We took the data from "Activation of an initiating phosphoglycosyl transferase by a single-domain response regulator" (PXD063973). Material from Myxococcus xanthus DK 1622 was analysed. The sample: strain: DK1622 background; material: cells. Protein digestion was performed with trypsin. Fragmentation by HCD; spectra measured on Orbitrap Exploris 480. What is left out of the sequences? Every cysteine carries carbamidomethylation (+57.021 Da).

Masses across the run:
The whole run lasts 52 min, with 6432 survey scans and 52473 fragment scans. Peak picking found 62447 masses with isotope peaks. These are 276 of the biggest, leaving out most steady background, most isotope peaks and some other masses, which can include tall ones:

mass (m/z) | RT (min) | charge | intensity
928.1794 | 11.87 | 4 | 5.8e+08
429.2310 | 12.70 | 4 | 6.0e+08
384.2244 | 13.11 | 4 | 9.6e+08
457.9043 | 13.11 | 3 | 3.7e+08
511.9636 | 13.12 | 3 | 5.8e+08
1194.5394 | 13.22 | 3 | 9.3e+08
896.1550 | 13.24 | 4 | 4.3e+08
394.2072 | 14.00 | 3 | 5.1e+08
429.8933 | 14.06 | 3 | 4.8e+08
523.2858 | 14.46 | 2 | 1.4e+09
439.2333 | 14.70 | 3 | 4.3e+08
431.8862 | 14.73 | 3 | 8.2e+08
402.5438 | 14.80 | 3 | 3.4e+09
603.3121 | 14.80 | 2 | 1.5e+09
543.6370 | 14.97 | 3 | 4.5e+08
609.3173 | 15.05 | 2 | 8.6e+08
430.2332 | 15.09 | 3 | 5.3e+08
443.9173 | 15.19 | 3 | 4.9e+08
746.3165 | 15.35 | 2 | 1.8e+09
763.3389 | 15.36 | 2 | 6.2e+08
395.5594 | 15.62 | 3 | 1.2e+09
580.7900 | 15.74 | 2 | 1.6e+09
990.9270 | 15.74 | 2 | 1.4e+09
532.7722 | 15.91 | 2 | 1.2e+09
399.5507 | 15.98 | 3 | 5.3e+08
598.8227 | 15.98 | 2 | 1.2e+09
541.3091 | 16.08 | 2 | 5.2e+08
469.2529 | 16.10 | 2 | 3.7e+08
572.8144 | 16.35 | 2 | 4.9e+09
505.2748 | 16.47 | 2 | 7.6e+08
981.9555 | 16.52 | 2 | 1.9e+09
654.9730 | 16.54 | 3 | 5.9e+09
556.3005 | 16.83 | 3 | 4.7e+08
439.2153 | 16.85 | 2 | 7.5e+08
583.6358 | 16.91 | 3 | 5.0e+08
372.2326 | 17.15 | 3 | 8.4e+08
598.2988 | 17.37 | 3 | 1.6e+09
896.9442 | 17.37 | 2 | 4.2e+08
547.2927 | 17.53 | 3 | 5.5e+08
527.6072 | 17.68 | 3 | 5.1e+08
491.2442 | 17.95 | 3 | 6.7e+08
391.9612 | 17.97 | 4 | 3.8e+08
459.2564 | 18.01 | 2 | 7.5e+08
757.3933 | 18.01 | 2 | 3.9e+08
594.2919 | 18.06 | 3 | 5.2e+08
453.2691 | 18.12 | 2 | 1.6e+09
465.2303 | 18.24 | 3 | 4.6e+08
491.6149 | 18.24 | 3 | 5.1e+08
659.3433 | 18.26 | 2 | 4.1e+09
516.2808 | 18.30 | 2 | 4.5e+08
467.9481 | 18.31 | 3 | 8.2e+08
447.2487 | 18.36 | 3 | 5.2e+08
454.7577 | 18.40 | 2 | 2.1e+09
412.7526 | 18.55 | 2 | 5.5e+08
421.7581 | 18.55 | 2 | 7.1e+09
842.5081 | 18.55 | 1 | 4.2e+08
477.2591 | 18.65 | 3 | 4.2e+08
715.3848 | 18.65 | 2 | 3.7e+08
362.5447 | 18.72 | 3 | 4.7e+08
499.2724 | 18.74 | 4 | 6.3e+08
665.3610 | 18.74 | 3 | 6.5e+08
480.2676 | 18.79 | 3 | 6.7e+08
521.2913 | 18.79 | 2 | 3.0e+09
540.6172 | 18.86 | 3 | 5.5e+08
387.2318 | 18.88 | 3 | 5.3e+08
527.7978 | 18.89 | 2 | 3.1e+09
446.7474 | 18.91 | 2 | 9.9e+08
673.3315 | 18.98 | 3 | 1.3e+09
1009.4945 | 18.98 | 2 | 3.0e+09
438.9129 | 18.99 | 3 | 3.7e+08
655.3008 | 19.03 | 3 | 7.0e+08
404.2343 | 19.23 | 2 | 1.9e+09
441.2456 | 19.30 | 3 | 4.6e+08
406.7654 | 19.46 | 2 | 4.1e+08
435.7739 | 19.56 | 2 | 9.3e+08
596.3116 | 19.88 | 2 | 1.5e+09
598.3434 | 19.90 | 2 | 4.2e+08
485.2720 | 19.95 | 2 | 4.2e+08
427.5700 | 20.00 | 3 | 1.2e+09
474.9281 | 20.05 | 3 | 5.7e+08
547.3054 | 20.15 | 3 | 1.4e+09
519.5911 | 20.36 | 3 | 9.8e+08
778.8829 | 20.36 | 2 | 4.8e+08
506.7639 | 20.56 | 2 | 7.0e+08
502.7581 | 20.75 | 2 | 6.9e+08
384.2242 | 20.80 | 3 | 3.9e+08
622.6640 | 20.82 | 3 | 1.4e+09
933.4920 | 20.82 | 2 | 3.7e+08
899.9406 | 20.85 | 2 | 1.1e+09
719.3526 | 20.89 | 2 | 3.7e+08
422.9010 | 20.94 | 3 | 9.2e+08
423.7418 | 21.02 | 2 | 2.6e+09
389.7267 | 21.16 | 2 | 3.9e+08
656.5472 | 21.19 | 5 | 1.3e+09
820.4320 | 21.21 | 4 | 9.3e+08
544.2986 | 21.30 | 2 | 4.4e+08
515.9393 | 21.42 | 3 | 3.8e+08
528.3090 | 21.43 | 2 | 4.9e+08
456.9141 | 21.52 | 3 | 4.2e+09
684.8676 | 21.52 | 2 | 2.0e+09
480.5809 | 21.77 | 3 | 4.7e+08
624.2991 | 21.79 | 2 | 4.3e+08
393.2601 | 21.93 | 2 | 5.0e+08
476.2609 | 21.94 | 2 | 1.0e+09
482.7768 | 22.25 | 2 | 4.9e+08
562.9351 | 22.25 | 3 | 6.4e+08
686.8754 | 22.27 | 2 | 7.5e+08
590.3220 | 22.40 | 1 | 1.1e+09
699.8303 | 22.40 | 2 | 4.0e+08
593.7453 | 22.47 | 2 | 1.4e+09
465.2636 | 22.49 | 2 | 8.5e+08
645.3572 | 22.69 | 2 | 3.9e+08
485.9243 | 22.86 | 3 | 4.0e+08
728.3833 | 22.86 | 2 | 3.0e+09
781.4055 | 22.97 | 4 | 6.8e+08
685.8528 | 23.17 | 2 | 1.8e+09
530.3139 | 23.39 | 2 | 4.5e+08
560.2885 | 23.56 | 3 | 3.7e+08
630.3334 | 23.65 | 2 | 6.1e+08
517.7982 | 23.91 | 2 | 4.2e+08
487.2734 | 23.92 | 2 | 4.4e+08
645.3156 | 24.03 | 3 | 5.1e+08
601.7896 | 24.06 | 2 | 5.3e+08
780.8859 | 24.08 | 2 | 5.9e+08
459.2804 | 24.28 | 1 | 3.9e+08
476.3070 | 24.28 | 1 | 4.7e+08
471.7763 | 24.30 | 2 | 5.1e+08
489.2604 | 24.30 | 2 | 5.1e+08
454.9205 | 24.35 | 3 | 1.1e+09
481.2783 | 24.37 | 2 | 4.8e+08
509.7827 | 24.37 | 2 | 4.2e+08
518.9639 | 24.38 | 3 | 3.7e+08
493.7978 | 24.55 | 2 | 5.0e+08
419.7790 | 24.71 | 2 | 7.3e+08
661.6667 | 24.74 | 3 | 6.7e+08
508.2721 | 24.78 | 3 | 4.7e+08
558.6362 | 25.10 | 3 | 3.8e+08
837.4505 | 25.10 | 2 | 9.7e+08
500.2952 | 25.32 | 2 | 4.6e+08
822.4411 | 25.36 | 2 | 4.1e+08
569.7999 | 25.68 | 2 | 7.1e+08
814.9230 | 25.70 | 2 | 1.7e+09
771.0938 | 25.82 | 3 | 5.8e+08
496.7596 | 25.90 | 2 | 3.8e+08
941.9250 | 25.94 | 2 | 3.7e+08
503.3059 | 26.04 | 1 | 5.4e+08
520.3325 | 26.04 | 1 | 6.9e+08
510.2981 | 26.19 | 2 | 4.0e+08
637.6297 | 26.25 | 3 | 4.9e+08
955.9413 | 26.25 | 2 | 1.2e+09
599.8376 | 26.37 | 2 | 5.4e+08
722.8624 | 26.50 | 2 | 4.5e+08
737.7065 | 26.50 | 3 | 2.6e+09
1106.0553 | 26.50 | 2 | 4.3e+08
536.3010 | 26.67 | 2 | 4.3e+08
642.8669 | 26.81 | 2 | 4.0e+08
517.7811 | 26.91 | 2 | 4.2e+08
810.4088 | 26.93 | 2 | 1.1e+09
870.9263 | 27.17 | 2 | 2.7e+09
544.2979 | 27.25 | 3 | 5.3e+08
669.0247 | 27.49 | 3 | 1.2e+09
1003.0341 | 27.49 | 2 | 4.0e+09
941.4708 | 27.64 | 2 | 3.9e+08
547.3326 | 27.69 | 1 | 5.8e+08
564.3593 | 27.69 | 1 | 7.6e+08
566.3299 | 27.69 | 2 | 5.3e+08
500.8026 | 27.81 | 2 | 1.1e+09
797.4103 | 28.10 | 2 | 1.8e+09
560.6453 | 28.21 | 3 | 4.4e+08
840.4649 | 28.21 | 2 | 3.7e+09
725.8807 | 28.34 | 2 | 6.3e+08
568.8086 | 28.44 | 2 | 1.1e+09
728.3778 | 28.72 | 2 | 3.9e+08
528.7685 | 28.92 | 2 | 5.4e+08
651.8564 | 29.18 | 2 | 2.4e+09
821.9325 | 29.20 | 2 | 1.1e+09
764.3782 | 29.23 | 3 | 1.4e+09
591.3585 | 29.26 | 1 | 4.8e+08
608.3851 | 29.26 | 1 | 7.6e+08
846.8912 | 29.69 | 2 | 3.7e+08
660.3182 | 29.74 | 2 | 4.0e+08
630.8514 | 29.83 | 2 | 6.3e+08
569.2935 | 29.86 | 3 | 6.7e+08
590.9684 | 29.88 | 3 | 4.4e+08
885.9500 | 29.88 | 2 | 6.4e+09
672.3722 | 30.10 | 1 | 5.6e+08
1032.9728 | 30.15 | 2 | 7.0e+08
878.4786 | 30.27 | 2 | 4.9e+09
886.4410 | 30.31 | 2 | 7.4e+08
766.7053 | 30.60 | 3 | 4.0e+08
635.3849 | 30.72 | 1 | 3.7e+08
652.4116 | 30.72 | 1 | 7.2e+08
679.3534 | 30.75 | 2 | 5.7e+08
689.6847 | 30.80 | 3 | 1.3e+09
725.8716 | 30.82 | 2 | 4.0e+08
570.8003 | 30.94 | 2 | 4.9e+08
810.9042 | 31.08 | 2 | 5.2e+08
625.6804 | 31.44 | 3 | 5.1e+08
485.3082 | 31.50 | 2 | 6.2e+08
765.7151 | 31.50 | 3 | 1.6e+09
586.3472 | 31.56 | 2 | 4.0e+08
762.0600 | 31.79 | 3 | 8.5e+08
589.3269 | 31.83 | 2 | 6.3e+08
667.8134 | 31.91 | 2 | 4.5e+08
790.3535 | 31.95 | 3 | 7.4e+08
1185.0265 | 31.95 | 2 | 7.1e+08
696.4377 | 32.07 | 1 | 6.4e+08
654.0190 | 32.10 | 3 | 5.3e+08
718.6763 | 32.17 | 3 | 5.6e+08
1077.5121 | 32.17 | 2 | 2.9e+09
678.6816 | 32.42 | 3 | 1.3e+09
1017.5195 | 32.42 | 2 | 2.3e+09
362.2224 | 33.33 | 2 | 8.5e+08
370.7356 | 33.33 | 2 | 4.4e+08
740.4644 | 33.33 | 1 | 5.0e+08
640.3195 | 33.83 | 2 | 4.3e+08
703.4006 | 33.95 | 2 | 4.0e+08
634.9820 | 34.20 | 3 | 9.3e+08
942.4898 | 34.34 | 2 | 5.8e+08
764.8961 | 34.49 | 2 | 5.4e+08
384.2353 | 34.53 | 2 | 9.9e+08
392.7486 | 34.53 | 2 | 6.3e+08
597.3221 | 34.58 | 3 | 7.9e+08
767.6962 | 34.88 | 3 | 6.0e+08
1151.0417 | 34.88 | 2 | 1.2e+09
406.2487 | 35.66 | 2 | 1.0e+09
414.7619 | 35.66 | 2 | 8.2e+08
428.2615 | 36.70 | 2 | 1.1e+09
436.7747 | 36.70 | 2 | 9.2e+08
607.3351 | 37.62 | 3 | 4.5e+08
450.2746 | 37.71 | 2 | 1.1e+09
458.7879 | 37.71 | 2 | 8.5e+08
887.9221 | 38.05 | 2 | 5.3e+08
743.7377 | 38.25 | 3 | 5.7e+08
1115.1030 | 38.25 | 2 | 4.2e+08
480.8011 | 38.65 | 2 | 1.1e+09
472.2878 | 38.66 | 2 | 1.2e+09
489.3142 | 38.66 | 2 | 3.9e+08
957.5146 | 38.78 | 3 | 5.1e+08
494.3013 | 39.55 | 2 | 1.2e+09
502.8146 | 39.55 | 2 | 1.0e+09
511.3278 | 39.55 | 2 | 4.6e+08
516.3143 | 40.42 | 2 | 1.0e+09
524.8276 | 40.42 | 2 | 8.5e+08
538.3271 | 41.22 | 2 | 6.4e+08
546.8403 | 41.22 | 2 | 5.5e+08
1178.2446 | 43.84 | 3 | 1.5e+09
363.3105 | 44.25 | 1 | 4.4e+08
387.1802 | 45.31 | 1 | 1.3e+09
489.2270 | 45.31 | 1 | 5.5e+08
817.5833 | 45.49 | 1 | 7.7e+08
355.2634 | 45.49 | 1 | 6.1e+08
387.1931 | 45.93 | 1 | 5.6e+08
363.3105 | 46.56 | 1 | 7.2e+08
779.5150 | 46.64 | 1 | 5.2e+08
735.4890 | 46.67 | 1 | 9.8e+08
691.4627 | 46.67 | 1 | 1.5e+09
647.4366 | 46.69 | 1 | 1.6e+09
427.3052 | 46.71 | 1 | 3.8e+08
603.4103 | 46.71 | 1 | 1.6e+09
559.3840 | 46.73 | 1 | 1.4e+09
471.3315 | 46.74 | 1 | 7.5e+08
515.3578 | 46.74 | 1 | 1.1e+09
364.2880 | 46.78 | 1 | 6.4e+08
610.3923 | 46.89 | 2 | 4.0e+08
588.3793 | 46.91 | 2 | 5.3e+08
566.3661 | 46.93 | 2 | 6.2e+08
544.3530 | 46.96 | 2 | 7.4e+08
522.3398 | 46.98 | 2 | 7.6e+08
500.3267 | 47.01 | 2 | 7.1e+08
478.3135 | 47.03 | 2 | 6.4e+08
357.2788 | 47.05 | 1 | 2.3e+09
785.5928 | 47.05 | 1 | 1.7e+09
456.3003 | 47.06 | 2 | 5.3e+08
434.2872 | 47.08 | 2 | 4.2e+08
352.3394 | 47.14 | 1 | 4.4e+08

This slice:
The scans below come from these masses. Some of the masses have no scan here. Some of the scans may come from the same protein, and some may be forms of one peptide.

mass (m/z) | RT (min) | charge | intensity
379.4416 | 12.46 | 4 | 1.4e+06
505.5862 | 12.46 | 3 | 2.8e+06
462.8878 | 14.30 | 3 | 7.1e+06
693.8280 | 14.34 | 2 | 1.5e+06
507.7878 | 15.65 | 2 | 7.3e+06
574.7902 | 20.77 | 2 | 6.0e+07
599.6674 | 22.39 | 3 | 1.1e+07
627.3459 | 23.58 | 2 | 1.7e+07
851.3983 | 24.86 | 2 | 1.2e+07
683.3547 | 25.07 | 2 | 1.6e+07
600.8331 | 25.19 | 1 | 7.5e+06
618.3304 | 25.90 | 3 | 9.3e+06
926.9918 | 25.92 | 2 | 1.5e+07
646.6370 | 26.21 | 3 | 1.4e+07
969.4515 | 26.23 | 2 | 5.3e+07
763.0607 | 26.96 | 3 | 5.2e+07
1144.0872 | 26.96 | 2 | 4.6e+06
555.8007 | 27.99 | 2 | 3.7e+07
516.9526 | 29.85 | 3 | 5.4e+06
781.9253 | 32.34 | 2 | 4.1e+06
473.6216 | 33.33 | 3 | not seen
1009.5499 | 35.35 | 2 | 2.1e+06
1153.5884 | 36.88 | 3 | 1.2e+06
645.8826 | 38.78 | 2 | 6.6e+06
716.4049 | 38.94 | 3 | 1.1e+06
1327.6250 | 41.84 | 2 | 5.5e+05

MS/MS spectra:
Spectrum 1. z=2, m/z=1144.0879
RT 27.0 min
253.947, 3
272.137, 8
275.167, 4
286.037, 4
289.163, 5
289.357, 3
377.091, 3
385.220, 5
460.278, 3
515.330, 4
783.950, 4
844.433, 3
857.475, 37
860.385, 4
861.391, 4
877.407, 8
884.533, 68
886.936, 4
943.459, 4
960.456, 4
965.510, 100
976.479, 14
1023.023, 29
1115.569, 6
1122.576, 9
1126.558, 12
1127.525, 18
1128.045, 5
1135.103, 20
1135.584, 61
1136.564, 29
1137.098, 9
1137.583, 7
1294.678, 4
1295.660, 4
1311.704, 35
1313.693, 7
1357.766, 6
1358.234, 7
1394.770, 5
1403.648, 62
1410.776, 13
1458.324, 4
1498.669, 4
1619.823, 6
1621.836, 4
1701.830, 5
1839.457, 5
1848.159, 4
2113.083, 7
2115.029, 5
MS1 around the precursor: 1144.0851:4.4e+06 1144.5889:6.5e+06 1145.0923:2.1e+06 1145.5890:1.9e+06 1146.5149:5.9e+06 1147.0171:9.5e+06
Ions assigned:
289.163	y2
515.330	y4
884.533	y8
1311.704	y12
1410.776	y13
783.950	y14^2
857.475	y15^2
965.510	y17^2
1023.023	y18^2
877.407	b7
976.479	b8
1403.648	b12
1701.830	b15
886.936	b16^2
943.459	b17^2
2113.083	b19
272.137	y2-NH3
385.220	y3-NH3
1294.678	y12-NH3
860.385	b7-NH3
1135.103	parent-H2O^2
1135.584	parent-NH3^2
861.391	b7-NH3 13C
Call: LEDSEFRVPQSDAQVALLNR (99%)

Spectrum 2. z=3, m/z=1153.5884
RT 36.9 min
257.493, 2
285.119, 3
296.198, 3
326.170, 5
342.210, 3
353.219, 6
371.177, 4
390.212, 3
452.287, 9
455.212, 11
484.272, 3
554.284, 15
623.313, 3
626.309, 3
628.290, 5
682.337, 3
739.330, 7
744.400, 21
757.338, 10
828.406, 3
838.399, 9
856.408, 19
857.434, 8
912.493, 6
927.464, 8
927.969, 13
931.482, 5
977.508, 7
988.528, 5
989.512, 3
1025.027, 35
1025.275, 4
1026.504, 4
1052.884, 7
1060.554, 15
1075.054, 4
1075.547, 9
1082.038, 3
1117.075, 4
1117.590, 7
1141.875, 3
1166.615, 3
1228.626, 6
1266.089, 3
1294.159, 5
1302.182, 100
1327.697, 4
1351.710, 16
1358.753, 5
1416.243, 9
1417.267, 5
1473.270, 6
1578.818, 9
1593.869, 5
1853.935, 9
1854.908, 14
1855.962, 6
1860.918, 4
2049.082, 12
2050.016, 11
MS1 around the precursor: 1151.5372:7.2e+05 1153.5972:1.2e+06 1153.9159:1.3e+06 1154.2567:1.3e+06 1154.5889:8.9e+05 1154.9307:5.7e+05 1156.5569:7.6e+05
Ions assigned:
390.212	y4
744.400	y8
988.528	y10
1358.753	y14
912.493	y19^2
2049.082	y21
1025.027	y21^2
1060.554	y22^2
1117.075	y23^2
1302.182	y26^2
1351.710	y27^2
1416.243	y28^2
1052.884	y31^3
628.290	b6
757.338	b7
856.408	b8
1578.818	b31^2
285.119	b3-H2O
739.330	b7-H2O
838.399	b8-H2O
326.170	int(PDL)
371.177	int(PCL)
455.212	int(PDLE)
554.284	int(PDLEV)
Call: SSQPDLEVPCLLAPQGSSPHGSLLMLPSGISAGR (90%)

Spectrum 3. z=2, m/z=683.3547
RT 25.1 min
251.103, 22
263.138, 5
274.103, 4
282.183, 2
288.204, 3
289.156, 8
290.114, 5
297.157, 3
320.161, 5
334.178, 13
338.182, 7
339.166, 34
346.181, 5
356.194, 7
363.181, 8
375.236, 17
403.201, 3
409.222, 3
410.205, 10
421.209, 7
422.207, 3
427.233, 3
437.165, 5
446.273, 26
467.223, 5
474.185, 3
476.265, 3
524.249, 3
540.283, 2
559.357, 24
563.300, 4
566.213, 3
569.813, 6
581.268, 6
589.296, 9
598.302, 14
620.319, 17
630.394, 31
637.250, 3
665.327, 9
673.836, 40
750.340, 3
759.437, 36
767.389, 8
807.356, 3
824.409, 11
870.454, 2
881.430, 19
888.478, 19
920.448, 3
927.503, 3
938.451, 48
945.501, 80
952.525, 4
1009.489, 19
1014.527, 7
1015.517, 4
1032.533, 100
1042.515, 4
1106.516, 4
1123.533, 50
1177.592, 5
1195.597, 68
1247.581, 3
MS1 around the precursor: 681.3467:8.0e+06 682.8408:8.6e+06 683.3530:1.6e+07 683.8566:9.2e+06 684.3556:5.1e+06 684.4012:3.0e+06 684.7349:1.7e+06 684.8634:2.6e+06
Ions assigned:
288.204	y2
375.236	y3
446.273	y4
559.357	y5
630.394	y6
759.437	y7
888.478	y8
945.501	y9
1032.533	y10
1195.597	y11
598.302	y11^2
334.178	b3
421.209	b4
807.356	b8
1014.527	y10-H2O
1177.592	y11-H2O
589.296	y11-H2O^2
403.201	b4-H2O
251.103	int(YS)
263.138	int(VY)
274.103	int(SGE)
437.165	int(YSGE)
Call: AVYSGEEALASLR (99%)

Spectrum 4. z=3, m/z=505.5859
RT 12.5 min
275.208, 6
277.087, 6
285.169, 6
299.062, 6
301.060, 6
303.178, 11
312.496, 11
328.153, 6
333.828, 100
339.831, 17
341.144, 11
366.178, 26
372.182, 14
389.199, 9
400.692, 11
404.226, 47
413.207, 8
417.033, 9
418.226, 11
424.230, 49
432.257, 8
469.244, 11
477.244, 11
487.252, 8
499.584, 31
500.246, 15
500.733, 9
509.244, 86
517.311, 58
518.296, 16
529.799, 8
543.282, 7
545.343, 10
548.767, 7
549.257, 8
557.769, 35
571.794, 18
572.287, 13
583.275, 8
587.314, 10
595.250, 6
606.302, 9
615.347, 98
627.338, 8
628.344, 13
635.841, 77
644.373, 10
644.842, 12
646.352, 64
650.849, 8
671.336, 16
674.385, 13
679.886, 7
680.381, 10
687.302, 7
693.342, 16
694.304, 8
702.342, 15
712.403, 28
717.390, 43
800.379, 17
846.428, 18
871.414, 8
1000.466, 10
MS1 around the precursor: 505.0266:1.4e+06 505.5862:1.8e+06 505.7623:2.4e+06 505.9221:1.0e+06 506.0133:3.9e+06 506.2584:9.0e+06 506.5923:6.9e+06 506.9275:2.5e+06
Ions assigned:
432.257	y3
545.343	y4
674.385	y5
529.799	y8^2
587.314	y9^2
635.841	y10^2
424.230	y10^3
693.342	y11^2
627.338	y10-NH3^2
595.250	b5-H2O
694.304	b6-H2O
499.584	parent-H2O^3
Call: EDPDRVEELERK (99%)

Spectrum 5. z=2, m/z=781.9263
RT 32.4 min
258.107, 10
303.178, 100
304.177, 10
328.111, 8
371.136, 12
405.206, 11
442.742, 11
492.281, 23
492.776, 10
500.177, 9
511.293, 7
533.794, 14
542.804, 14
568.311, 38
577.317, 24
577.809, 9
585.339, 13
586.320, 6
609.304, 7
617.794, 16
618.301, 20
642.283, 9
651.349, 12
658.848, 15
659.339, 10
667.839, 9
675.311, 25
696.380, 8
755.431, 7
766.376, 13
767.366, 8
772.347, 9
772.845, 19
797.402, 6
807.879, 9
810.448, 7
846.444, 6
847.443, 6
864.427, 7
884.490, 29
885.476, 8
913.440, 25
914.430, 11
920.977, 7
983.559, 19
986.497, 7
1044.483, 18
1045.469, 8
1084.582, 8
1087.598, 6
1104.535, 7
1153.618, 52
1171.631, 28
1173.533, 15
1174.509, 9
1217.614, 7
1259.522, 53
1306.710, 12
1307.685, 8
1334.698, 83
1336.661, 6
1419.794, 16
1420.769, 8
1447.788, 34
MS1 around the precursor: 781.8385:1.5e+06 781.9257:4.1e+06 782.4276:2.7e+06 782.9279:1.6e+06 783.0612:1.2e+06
Ions assigned: none
Call: no peptide assigned
Seems to contain ions of: EMQEMFDFVTER/2 at m/z 781.34, with y3 405.206, y5 651.349, y6 766.376, y7 913.440, y8 1044.483

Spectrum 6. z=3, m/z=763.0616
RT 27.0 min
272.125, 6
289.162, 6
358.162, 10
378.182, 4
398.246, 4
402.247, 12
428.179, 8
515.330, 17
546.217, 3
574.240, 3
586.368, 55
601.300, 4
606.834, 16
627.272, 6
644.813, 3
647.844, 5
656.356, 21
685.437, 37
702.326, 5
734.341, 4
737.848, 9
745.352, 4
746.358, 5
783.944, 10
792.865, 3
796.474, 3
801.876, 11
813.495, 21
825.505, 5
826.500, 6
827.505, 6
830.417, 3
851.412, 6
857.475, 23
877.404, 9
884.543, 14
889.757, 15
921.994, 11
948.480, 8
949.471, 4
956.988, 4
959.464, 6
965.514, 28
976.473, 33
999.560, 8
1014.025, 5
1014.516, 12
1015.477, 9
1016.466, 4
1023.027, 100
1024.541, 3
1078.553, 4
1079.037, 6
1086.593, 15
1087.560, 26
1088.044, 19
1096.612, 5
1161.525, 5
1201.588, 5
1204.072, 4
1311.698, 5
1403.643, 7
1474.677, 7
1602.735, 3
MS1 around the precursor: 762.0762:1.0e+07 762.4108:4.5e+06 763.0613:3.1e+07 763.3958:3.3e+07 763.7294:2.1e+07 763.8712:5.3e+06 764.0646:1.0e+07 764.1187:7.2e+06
The same neutral mass as scan 1, at another charge and at about the same time. Shared peaks include scan 1's y2, y4, y8, y12, y14^2, y15^2, y17^2 and y18^2.
Ions assigned:
289.162	y2
402.247	y3
515.330	y4
586.368	y5
685.437	y6
813.495	y7
884.543	y8
999.560	y9
1086.593	y10
1311.698	y12
656.356	y12^2
783.944	y14^2
857.475	y15^2
921.994	y16^2
965.514	y17^2
1023.027	y18^2
1087.560	y19^2
358.162	b3
574.240	b5
877.404	b7
976.473	b8
1201.588	b10
601.300	b10^2
644.813	b11^2
1403.643	b12
702.326	b12^2
1474.677	b13
737.848	b13^2
1602.735	b14
801.876	b14^2
851.412	b15^2
796.474	y7-NH3
647.844	y12-NH3^2
956.988	y17-NH3^2
1014.025	y18-H2O^2
1014.516	y18-NH3^2
1078.553	y19-H2O^2
1079.037	y19-NH3^2
792.865	b14-H2O^2
948.480	a8
428.179	int(PQSD)
627.272	int(PQSDAQ)
Call: LEDSEFRVPQSDAQVALLNR (99%)

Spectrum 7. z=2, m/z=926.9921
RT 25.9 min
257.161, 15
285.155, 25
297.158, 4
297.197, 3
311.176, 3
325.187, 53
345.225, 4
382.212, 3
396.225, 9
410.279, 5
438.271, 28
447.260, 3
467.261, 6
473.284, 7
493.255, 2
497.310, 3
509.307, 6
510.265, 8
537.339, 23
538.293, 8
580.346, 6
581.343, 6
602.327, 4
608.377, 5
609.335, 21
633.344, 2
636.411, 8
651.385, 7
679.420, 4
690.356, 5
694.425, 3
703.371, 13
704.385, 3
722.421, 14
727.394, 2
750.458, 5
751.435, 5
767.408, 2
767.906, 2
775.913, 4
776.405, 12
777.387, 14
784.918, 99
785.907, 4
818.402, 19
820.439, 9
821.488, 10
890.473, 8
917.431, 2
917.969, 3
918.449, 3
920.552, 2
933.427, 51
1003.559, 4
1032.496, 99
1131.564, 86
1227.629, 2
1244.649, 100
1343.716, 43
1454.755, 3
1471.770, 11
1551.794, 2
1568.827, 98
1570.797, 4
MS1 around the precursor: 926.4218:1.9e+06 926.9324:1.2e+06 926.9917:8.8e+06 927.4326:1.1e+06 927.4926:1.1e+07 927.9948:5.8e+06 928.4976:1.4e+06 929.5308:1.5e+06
Ions assigned:
345.225	y3
473.284	y4
602.327	y5
703.371	y6
818.402	y7
933.427	y8
1032.496	y9
1131.564	y10
1244.649	y11
1343.716	y12
1471.770	y13
1568.827	y14
784.918	y14^2
820.439	y15^2
285.155	b4
382.212	b5
510.265	b6
609.335	b7
722.421	b8
821.488	b9
920.552	b10
1227.629	y11-NH3
1454.755	y13-NH3
1551.794	y14-NH3
775.913	y14-H2O^2
776.405	y14-NH3^2
257.161	a4
581.343	a7
694.425	a8
297.158	int(APQ)
325.187	int(PQV)
396.225	int(APQV)
438.271	int(PQVL)
537.339	int(PQVLV)
636.411	int(PQVLVV)
Call: AAAAPQVLVVDDTEQVAR (99%)

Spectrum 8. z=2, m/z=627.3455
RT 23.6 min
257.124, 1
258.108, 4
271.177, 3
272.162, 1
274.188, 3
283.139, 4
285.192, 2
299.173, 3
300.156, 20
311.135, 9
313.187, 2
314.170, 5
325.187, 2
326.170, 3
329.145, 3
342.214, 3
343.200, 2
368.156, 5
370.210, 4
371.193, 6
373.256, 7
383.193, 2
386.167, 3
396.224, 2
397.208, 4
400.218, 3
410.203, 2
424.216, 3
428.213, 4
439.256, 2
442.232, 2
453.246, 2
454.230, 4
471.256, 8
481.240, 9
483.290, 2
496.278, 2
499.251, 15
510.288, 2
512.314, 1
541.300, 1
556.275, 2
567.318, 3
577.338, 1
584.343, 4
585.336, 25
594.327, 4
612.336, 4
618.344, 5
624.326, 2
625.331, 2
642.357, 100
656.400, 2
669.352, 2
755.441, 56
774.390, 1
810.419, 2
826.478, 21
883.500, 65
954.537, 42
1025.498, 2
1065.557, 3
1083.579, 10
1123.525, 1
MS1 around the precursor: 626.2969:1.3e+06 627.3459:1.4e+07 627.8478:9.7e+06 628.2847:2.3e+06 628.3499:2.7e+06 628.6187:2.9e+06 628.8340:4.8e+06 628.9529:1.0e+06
Ions assigned:
274.188	y2
373.256	y3
585.336	y5
642.357	y6
755.441	y7
826.478	y8
883.500	y9
954.537	y10
1083.579	y11
300.156	b3
371.193	b4
428.213	b5
499.251	b6
612.336	b7
669.352	b8
471.256	y4-NH3
625.331	y6-NH3
410.203	b5-H2O
481.240	b6-H2O
594.327	b7-H2O
272.162	a3
343.200	a4
400.218	a5
584.343	a7
618.344	parent-H2O^2
258.108	int(EAG)
299.173	int(GALG)
313.187	int(AGAL)
314.170	int(LEA)
329.145	int(EAGA)
383.193	int(LGPD)
Call: GLEAGALGPDVVR (99%)

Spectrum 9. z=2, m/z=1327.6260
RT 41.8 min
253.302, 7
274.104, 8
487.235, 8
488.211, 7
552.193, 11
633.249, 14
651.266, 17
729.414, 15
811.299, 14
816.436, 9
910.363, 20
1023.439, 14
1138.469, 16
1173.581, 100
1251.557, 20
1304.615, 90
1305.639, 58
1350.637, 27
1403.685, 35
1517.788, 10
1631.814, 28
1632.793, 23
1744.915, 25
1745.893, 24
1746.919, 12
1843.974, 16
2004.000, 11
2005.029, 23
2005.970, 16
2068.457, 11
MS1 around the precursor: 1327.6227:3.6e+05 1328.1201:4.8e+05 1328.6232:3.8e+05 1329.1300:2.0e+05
Ions assigned:
729.414	y7
816.436	y8
1173.581	y11
1304.615	y12
1403.685	y13
1631.814	y15
1744.915	y16
1843.974	y17
2004.000	y18
274.104	b3
552.193	b5
651.266	b6
811.299	b7
910.363	b8
1023.439	b9
1138.469	b10
1251.557	b11
1350.637	b12
633.249	b6-H2O
Call: SGEYDVCVLDLVMPEMSGPELVSK (99%)

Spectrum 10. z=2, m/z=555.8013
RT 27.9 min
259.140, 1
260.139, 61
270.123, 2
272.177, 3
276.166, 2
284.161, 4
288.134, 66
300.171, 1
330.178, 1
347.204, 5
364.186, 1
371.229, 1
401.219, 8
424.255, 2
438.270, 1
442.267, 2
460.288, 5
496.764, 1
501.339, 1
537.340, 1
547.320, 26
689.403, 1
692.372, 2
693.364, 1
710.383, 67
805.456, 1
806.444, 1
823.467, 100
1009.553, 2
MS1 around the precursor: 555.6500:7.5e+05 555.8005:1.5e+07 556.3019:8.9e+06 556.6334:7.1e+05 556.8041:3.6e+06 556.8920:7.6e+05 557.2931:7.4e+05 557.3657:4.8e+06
Ions assigned:
276.166	y2
347.204	y3
460.288	y4
547.320	y5
710.383	y6
823.467	y7
1009.553	y8
288.134	b2
401.219	b3
259.140	y2-NH3
330.178	y3-NH3
692.372	y6-H2O
693.364	y6-NH3
805.456	y7-H2O
806.444	y7-NH3
496.764	y8-NH3^2
270.123	b2-H2O
260.139	a2
272.177	int(WL-CO)
300.171	int(WL)
364.186	int(LYS)
Call: TWLYSIATR (99%)

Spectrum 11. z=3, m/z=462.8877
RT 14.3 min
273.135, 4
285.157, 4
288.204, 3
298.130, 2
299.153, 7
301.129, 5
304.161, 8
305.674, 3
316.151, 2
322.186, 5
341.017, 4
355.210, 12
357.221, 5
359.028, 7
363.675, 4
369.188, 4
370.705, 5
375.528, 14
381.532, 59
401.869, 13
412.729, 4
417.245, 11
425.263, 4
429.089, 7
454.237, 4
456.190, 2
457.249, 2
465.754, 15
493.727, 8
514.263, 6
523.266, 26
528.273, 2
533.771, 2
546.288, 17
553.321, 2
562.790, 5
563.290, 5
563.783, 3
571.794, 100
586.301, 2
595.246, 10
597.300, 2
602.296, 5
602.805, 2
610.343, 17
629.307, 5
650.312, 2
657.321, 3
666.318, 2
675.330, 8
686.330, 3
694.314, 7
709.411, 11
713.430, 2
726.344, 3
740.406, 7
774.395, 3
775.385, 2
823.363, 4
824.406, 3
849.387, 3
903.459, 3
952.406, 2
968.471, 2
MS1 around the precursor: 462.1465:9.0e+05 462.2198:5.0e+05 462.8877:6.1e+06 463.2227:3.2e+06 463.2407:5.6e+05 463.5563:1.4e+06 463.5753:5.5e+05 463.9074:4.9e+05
Compared with scan 4, the neutral mass is about 128.09 Da lighter. Moved by the same mass, divided by the ion's charge: that scan's y3 to 304.161 (y2 here), y4 to 417.245 (y3 here), y5 to 546.288 (y4 here), y8^2 to 465.754 (y7^2 here), y9^2 to 523.266 (y8^2 here).
Ions assigned:
304.161	y2
417.245	y3
546.288	y4
675.330	y5
774.395	y6
465.754	y7^2
523.266	y8^2
571.794	y9^2
381.532	y9^3
629.307	y10^2
528.273	y4-H2O
657.321	y5-H2O
514.263	y8-H2O^2
562.790	y9-H2O^2
595.246	b5-H2O
298.130	b5-H2O^2
694.314	b6-H2O
823.363	b7-H2O
952.406	b8-H2O
369.188	int(PDR)
597.300	int(PDRVE)
726.344	int(PDRVEE)
563.290	y9-H2O^2 13C
Call: EDPDRVEELER (99%)

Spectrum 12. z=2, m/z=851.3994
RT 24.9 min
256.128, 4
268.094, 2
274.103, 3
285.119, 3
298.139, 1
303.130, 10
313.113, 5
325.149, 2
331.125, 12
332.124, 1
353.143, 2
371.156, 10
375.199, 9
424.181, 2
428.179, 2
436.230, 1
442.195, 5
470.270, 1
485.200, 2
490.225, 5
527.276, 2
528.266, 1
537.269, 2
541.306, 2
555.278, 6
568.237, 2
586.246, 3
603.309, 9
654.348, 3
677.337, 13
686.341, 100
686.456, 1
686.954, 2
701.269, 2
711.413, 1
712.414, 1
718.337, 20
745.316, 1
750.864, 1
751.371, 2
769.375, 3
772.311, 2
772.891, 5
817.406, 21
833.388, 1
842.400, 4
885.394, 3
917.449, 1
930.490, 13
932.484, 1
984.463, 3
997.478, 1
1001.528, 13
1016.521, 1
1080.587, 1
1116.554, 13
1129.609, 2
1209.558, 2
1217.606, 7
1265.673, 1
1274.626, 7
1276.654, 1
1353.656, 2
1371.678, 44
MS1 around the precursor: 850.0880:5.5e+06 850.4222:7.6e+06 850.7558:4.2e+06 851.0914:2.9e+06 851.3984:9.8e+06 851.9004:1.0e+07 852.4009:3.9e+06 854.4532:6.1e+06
Ions assigned:
375.199	y3
490.225	y4
603.309	y5
718.337	y6
817.406	y7
930.490	y8
1001.528	y9
1116.554	y10
1217.606	y11
1274.626	y12
1371.678	y13
686.341	y13^2
750.864	y14^2
331.125	b4
428.179	b5
485.200	b6
586.246	b7
701.269	b8
772.311	b9
885.394	b10
984.463	b11
1353.656	y13-H2O
677.337	y13-H2O^2
313.113	b4-H2O
568.237	b7-H2O
303.130	a4
842.400	parent-H2O^2
256.128	int(PGT)
274.103	int(SGE)
371.156	int(SGEP)
442.195	int(PGTDA)
555.278	int(PGTDAL)
751.371	y14^2 13C
Call: GSGEPGTDALVDLDAER (99%)

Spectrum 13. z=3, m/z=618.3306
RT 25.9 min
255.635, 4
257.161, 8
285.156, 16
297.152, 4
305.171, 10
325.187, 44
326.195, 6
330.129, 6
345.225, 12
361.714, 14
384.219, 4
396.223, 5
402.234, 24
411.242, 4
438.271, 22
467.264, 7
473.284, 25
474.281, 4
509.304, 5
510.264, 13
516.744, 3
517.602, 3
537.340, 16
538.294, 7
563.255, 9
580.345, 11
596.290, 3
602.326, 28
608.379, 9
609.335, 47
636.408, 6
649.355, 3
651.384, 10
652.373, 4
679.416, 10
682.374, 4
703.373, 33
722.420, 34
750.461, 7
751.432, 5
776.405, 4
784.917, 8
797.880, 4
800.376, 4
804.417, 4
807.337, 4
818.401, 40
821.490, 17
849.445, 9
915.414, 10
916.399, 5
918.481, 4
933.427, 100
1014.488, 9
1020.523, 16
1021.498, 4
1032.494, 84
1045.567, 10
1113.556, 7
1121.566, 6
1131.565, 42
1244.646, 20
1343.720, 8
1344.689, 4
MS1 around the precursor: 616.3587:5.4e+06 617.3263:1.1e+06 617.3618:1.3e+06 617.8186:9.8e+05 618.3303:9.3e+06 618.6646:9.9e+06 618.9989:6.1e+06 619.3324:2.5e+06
Same neutral mass as scan 7, at another charge and at about the same time. Recurring here: that scan's y6, y7, y8, y9, y10, y11, y12 and y14^2.
Ions assigned:
345.225	y3
473.284	y4
602.326	y5
703.373	y6
818.401	y7
933.427	y8
1032.494	y9
1131.565	y10
1244.646	y11
1343.720	y12
784.917	y14^2
285.156	b4
510.264	b6
609.335	b7
722.420	b8
821.490	b9
915.414	y8-H2O
916.399	y8-NH3
1014.488	y9-H2O
1113.556	y10-H2O
776.405	y14-NH3^2
257.161	a4
325.187	int(PQV)
330.129	int(VDD)
396.223	int(APQV)
438.271	int(PQVL)
537.340	int(PQVLV)
636.408	int(PQVLVV)
Call: AAAAPQVLVVDDTEQVAR (99%)

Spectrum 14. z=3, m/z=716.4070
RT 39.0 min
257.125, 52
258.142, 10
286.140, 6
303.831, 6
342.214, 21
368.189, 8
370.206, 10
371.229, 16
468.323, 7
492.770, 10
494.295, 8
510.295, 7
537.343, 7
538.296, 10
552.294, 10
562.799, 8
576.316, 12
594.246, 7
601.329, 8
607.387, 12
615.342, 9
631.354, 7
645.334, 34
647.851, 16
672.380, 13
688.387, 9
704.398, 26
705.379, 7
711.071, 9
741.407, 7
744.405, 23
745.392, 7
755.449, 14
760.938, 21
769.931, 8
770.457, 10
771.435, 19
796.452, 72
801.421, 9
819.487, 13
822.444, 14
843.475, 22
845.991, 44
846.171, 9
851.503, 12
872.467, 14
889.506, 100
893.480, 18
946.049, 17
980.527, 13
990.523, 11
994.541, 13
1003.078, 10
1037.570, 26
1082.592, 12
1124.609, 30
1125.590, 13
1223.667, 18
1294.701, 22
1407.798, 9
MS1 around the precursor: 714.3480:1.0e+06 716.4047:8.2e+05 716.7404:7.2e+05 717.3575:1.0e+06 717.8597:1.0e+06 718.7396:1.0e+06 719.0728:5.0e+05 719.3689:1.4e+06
Ions assigned:
645.334	y5
744.405	y6
843.475	y7
980.527	y8
1037.570	y9
1124.609	y10
562.799	y10^2
1223.667	y11
1294.701	y12
647.851	y12^2
1407.798	y13
704.398	y13^2
760.938	y14^2
796.452	y15^2
845.991	y16^2
889.506	y17^2
946.049	y18^2
1003.078	y19^2
257.125	b3
370.206	b4
994.541	y19-NH3^2
538.296	b6-H2O
342.214	a4
371.229	int(LSVA)
Call: AANLSVAIIAVSGHVVPEMLR (99%)

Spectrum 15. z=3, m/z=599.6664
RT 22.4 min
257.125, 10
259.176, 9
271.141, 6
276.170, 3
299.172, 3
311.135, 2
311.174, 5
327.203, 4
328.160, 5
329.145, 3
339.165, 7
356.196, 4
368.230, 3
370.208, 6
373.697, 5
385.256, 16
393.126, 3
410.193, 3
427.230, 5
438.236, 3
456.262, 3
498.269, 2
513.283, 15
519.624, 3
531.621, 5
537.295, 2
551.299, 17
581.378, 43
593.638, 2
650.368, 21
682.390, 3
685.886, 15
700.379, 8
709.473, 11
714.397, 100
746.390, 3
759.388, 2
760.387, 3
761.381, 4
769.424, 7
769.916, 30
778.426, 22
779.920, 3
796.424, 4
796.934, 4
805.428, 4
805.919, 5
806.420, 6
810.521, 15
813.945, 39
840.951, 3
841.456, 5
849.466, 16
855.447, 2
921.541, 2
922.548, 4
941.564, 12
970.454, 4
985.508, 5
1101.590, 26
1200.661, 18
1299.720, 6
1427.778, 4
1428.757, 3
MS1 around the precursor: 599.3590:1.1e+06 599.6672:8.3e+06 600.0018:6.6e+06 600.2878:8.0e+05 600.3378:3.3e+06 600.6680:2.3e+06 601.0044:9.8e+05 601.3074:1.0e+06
Ions assigned:
385.256	y3
581.378	y5
709.473	y6
810.521	y7
941.564	y8
1101.590	y9
551.299	y9^2
1200.661	y10
1299.720	y11
650.368	y11^2
685.886	y12^2
1427.778	y13
714.397	y13^2
778.426	y14^2
813.945	y15^2
849.466	y16^2
370.208	b4
427.230	b5
498.269	b6
368.230	y3-NH3
769.424	y14-H2O^2
769.916	y14-NH3^2
805.428	y15-NH3^2
840.951	y16-NH3^2
970.454	b10-NH3
746.390	b15-H2O^2
257.125	int(AQG)
271.141	int(AAQ)
327.203	int(TKP)
328.160	int(AAQG)
393.126	int(CMT)
841.456	y16-NH3^2 13C
Call: VAAQGAVVCMTKPVPLR (99%)

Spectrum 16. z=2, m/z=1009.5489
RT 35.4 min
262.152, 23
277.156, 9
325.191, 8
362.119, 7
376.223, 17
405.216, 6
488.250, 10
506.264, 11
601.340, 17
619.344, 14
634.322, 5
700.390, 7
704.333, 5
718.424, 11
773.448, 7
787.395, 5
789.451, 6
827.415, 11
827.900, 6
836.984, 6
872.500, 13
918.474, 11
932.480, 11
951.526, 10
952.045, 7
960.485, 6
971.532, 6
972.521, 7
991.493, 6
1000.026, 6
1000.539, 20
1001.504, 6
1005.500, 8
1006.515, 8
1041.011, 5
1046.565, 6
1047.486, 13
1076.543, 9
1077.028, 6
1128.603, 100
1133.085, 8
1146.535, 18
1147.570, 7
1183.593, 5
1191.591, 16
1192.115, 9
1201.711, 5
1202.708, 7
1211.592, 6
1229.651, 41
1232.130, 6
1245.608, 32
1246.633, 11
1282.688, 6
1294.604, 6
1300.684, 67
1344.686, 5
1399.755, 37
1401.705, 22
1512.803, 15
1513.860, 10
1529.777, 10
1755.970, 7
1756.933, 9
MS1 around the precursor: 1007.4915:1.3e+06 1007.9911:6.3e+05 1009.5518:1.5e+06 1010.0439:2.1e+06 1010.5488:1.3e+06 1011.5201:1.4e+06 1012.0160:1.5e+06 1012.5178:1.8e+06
Ions assigned:
262.152	y2
634.322	y6
918.474	y9
1128.603	y11
1229.651	y12
1300.684	y13
1399.755	y14
700.390	y14^2
506.264	b5
619.344	b6
718.424	b7
789.451	b8
1756.933	b18
1282.688	y13-H2O
325.191	b4-H2O
488.250	b5-H2O
601.340	b6-H2O
872.500	b9-H2O
1000.539	parent-H2O^2
277.156	int(LY)
376.223	int(YLV)
Call: AGTLYLVATPIGNLGDVTSR (90%)

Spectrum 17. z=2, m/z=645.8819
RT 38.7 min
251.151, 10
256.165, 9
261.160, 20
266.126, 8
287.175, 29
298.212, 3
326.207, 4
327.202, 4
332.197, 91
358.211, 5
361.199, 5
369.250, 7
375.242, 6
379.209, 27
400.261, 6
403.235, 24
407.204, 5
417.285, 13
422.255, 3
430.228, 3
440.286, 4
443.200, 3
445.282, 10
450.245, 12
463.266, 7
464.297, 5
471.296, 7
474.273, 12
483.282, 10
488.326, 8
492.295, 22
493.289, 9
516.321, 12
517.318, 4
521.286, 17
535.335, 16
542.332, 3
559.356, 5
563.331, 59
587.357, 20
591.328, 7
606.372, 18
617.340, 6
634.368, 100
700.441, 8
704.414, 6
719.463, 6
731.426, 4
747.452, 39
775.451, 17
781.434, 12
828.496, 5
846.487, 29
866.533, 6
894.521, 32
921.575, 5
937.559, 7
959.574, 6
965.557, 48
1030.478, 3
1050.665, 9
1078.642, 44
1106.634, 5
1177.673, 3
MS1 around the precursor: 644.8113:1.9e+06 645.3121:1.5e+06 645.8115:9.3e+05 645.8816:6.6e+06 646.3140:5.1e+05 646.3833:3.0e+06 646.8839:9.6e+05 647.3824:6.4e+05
Ions assigned:
326.207	y3
463.266	y4
591.328	y5
704.414	y6
775.451	y7
846.487	y8
959.574	y9
1106.634	y10
1177.673	y11
332.197	b3
445.282	b4
516.321	b5
587.357	b6
700.441	b7
828.496	b8
965.557	b9
483.282	b9^2
1078.642	b10
474.273	b9-H2O^2
417.285	a4
488.326	a5
937.559	a9
256.165	int(LAA)
369.250	int(LAAL)
379.209	int(LQH)
403.235	int(AFLA)
450.245	int(ALQH)
492.295	int(LQHL)
Call: LAFLAALQHLPP (99%)

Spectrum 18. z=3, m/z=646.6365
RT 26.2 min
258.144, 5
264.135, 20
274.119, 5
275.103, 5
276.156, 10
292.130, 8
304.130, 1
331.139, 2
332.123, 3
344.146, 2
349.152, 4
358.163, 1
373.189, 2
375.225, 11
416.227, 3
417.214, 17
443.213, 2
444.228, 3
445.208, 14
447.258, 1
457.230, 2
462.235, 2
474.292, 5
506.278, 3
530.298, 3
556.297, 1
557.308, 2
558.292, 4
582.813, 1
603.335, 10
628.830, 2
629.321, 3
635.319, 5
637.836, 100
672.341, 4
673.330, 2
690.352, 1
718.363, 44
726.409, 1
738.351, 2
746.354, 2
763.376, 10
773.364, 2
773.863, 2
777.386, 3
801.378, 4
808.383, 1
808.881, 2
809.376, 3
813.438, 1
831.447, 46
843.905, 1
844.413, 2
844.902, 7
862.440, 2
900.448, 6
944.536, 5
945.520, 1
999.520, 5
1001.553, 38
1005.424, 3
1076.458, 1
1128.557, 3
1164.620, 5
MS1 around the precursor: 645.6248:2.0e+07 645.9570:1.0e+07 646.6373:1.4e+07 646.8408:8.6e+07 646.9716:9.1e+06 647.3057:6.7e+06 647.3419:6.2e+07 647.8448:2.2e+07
Ions assigned:
506.278	y4
635.319	y5
763.376	y6
862.440	y7
1005.424	b10
1076.458	b11
746.354	y6-NH3
373.189	y6-H2O^2
Call: MLGSVSEADDAVQETMVR (90%)
Probable second peptide in the scan: QYGLIDEVVEK/2 at m/z 646.84, with y2 276.156, b2 292.130, b3 349.152, y3 375.225, b4 462.235, y4 474.292, y5 603.335, y6 718.363, y7 831.447, y8 944.536, y9 1001.553, y10 1164.620

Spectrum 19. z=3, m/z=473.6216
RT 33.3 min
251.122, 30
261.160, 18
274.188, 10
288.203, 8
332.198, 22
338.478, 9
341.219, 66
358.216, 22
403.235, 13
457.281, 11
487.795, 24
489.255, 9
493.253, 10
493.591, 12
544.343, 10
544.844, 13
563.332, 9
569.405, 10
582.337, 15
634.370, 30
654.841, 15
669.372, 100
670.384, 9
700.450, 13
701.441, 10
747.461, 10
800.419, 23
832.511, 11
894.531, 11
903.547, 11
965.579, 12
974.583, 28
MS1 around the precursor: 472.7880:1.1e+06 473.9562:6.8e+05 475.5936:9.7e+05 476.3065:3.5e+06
Compared with scan 17, this peptide measures about 128.09 Da heavier. The peaks in common include scan 17's b3, b7 and b9. Moved by the same mass: scan 17's y6 to 832.511 (y7 here), y7 to 903.547 (y8 here), y8 to 974.583 (y9 here).
Ions assigned:
341.219	y3
832.511	y7
903.547	y8
974.583	y9
487.795	y9^2
544.343	y10^2
332.198	b3
700.450	b7
965.579	b9
403.235	int(AFLA)
Call: LAFLAALQHLPPK (99%)

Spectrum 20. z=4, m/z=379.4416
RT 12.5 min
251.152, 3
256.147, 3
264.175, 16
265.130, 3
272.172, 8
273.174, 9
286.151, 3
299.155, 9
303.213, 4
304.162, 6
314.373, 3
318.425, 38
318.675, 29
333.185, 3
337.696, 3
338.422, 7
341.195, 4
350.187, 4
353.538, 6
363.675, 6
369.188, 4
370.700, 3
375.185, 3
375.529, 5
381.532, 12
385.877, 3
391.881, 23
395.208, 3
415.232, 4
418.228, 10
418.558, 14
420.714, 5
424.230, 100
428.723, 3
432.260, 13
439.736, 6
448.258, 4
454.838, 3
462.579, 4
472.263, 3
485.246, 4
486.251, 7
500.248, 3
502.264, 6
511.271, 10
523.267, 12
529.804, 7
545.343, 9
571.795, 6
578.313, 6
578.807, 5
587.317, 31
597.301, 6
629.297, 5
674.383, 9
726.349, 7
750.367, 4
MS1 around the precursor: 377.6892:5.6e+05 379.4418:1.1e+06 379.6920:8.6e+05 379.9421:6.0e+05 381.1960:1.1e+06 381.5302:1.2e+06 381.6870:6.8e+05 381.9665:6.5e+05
Same neutral mass as scan 4, at another charge and at about the same time. The peaks in common include scan 4's y3, y4, y5, y8^2, y9^2 and y10^3.
Ions assigned:
303.213	y2
432.260	y3
545.343	y4
273.174	y4^2
674.383	y5
337.696	y5^2
529.804	y8^2
353.538	y8^3
587.317	y9^2
391.881	y9^3
424.230	y10^3
318.425	y10^4
462.579	y11^3
415.232	y3-NH3
578.313	y9-H2O^2
578.807	y9-NH3^2
375.185	parent-NH3^4
286.151	int(ER)
369.188	int(PDR)
500.248	int(DRVE)
597.301	int(PDRVE)
726.349	int(PDRVEE)
318.675	y10^4 13C
Call: EDPDRVEELERK (99%)

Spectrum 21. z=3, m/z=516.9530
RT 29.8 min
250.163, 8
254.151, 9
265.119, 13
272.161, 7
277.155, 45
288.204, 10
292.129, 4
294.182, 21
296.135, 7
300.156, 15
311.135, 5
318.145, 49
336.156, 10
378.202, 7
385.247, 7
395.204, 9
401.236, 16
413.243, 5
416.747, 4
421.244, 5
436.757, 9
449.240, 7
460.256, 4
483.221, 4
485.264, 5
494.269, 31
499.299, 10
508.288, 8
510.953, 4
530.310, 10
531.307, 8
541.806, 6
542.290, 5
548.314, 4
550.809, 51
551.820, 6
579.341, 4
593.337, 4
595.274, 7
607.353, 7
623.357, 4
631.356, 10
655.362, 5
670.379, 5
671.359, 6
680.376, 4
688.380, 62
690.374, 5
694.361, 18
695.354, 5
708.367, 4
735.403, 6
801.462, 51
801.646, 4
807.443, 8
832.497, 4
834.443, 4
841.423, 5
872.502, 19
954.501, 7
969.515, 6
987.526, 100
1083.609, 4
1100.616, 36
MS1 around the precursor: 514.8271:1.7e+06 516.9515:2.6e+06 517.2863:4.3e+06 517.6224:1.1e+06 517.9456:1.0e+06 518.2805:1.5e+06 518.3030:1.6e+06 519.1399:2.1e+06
Ions assigned: none
Call: none found

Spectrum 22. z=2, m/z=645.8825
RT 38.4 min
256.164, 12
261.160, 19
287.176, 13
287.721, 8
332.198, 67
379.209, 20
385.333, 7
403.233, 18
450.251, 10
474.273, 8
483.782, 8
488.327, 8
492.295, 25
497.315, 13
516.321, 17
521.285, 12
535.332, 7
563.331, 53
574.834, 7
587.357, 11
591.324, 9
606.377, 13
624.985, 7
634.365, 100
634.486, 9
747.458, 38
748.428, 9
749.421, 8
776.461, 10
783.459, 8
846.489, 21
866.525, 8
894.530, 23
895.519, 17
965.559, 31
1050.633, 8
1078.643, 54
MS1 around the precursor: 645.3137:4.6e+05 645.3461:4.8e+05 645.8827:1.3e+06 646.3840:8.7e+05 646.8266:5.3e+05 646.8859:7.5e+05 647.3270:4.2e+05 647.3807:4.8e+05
Same precursor as scan 17 and at about the same time. Recurring here: that scan's b3, b5, b6, b9, b10, y5 and y8.
Ions assigned:
591.324	y5
846.489	y8
332.198	b3
516.321	b5
587.357	b6
965.559	b9
1078.643	b10
474.273	b9-H2O^2
488.327	a5
256.164	int(LAA)
379.209	int(LQH)
403.233	int(AFLA)
492.295	int(LQHL)
Call: LAFLAALQHLPP (99%)

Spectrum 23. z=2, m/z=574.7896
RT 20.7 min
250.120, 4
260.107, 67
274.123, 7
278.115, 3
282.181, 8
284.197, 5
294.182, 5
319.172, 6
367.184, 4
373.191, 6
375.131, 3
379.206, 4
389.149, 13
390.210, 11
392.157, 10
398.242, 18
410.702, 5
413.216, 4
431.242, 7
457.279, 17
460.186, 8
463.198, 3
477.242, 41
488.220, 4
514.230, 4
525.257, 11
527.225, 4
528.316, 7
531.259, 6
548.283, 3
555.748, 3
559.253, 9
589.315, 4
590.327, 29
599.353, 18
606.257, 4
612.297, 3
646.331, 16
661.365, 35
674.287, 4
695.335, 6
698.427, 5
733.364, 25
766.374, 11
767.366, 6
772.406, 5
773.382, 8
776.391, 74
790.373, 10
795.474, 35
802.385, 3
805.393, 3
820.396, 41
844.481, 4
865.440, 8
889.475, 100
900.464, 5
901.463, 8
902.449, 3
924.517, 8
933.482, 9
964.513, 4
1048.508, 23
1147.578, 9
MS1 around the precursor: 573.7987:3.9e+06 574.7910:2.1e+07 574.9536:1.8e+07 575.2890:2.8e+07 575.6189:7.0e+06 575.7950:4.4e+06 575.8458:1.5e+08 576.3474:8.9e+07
Ions assigned:
319.172	y3
390.210	y4
477.242	y5
590.327	y6
661.365	y7
776.391	y8
889.475	y9
525.257	y10^2
260.107	b2
373.191	b3
488.220	b4
559.253	b5
531.259	a5
274.123	int(CL)
389.149	int(CLD)
460.186	int(CLDA)
Call: VCLDALSASGR (99%)
Probable second peptide in the scan: LANNYVDISSGSAHFK/3 at m/z 574.95, with y2 294.182, b4 413.216, y3 431.242, y6 646.331, y7 733.364, b7 790.373, y8 820.396, y9 933.482, y10 1048.508, y11 1147.578

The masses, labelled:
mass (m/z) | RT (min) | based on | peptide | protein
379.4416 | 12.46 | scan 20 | EDPDRVEELERK | General secretion protein E N-terminal domain protein (Q1CX93)
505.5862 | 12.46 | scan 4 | EDPDRVEELERK | General secretion protein E N-terminal domain protein (Q1CX93)
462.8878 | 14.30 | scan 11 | EDPDRVEELER | General secretion protein E N-terminal domain protein (Q1CX93)
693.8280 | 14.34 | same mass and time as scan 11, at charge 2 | EDPDRVEELER | General secretion protein E N-terminal domain protein (Q1CX93)
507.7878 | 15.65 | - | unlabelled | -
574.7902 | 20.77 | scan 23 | VCLDALSASGR | RNA polymerase sigma-70 factor, ECF subfamily (Q1CZI0)
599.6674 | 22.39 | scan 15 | VAAQGAVVCMTKPVPLR | Response regulator (Q1DF43)
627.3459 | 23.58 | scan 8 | GLEAGALGPDVVR | Uncharacterized protein (Q1DFC2)
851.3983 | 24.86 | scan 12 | GSGEPGTDALVDLDAER | Uncharacterized protein (Q1DFC2)
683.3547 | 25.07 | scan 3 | AVYSGEEALASLR | Response regulator (Q1DF43)
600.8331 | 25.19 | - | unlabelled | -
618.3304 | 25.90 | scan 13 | AAAAPQVLVVDDTEQVAR | Response regulator (Q1DF43)
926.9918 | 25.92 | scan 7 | AAAAPQVLVVDDTEQVAR | Response regulator (Q1DF43)
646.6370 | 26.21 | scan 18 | MLGSVSEADDAVQETMVR | RNA polymerase sigma-70 factor, ECF subfamily (Q1CZI0)
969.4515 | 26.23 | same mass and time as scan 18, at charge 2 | MLGSVSEADDAVQETMVR | RNA polymerase sigma-70 factor, ECF subfamily (Q1CZI0)
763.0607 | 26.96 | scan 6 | LEDSEFRVPQSDAQVALLNR | RNA polymerase sigma-70 factor, ECF subfamily (Q1CZI0)
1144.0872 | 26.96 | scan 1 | LEDSEFRVPQSDAQVALLNR | RNA polymerase sigma-70 factor, ECF subfamily (Q1CZI0)
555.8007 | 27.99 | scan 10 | TWLYSIATR | RNA polymerase sigma-70 factor, ECF subfamily (Q1CZI0)
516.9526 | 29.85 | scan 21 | unlabelled | -
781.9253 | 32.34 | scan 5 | unlabelled | -
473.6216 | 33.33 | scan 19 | LAFLAALQHLPPK | RNA polymerase sigma-70 factor, ECF subfamily (Q1CZI0)
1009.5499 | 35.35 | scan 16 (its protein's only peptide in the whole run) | AGTLYLVATPIGNLGDVTSR | rsmI (rests on one peptide)
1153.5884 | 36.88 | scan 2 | SSQPDLEVPCLLAPQGSSPHGSLLMLPSGISAGR | Uncharacterized protein (Q1DFC2)
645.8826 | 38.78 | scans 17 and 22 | LAFLAALQHLPP | RNA polymerase sigma-70 factor, ECF subfamily (Q1CZI0)
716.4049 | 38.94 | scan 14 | AANLSVAIIAVSGHVVPEMLR | Response regulator (Q1DF43)
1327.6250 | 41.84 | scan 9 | SGEYDVCVLDLVMPEMSGPELVSK | Response regulator (Q1DF43)

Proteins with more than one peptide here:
- Scans 1, 6, 10, 17, 18, 19, 22 and 23: 6 peptides of RNA polymerase sigma-70 factor, ECF subfamily (MXAN_6058, Q1CZI0). These scans cover residues 29-46, 62-81, 134-146 and 191-210 of its 326 residues.
- Scans 2, 8 and 12: 3 peptides of Uncharacterized protein (MXAN_0377, Q1DFC2). These scans cover residues 77-110, 165-181 and 185-197 of its 304 residues.
- Scans 3, 7, 9, 13, 14 and 15: 5 peptides of Response regulator (MXAN_0460, Q1DF43). These scans cover residues 124-141, 156-192, 195-215 and 217-233 of its 255 residues.
- Scans 4, 11 and 20: 2 peptides of General secretion protein E N-terminal domain protein (MXAN_6863, Q1CX93). These scans cover residues 252-263 of its 296 residues.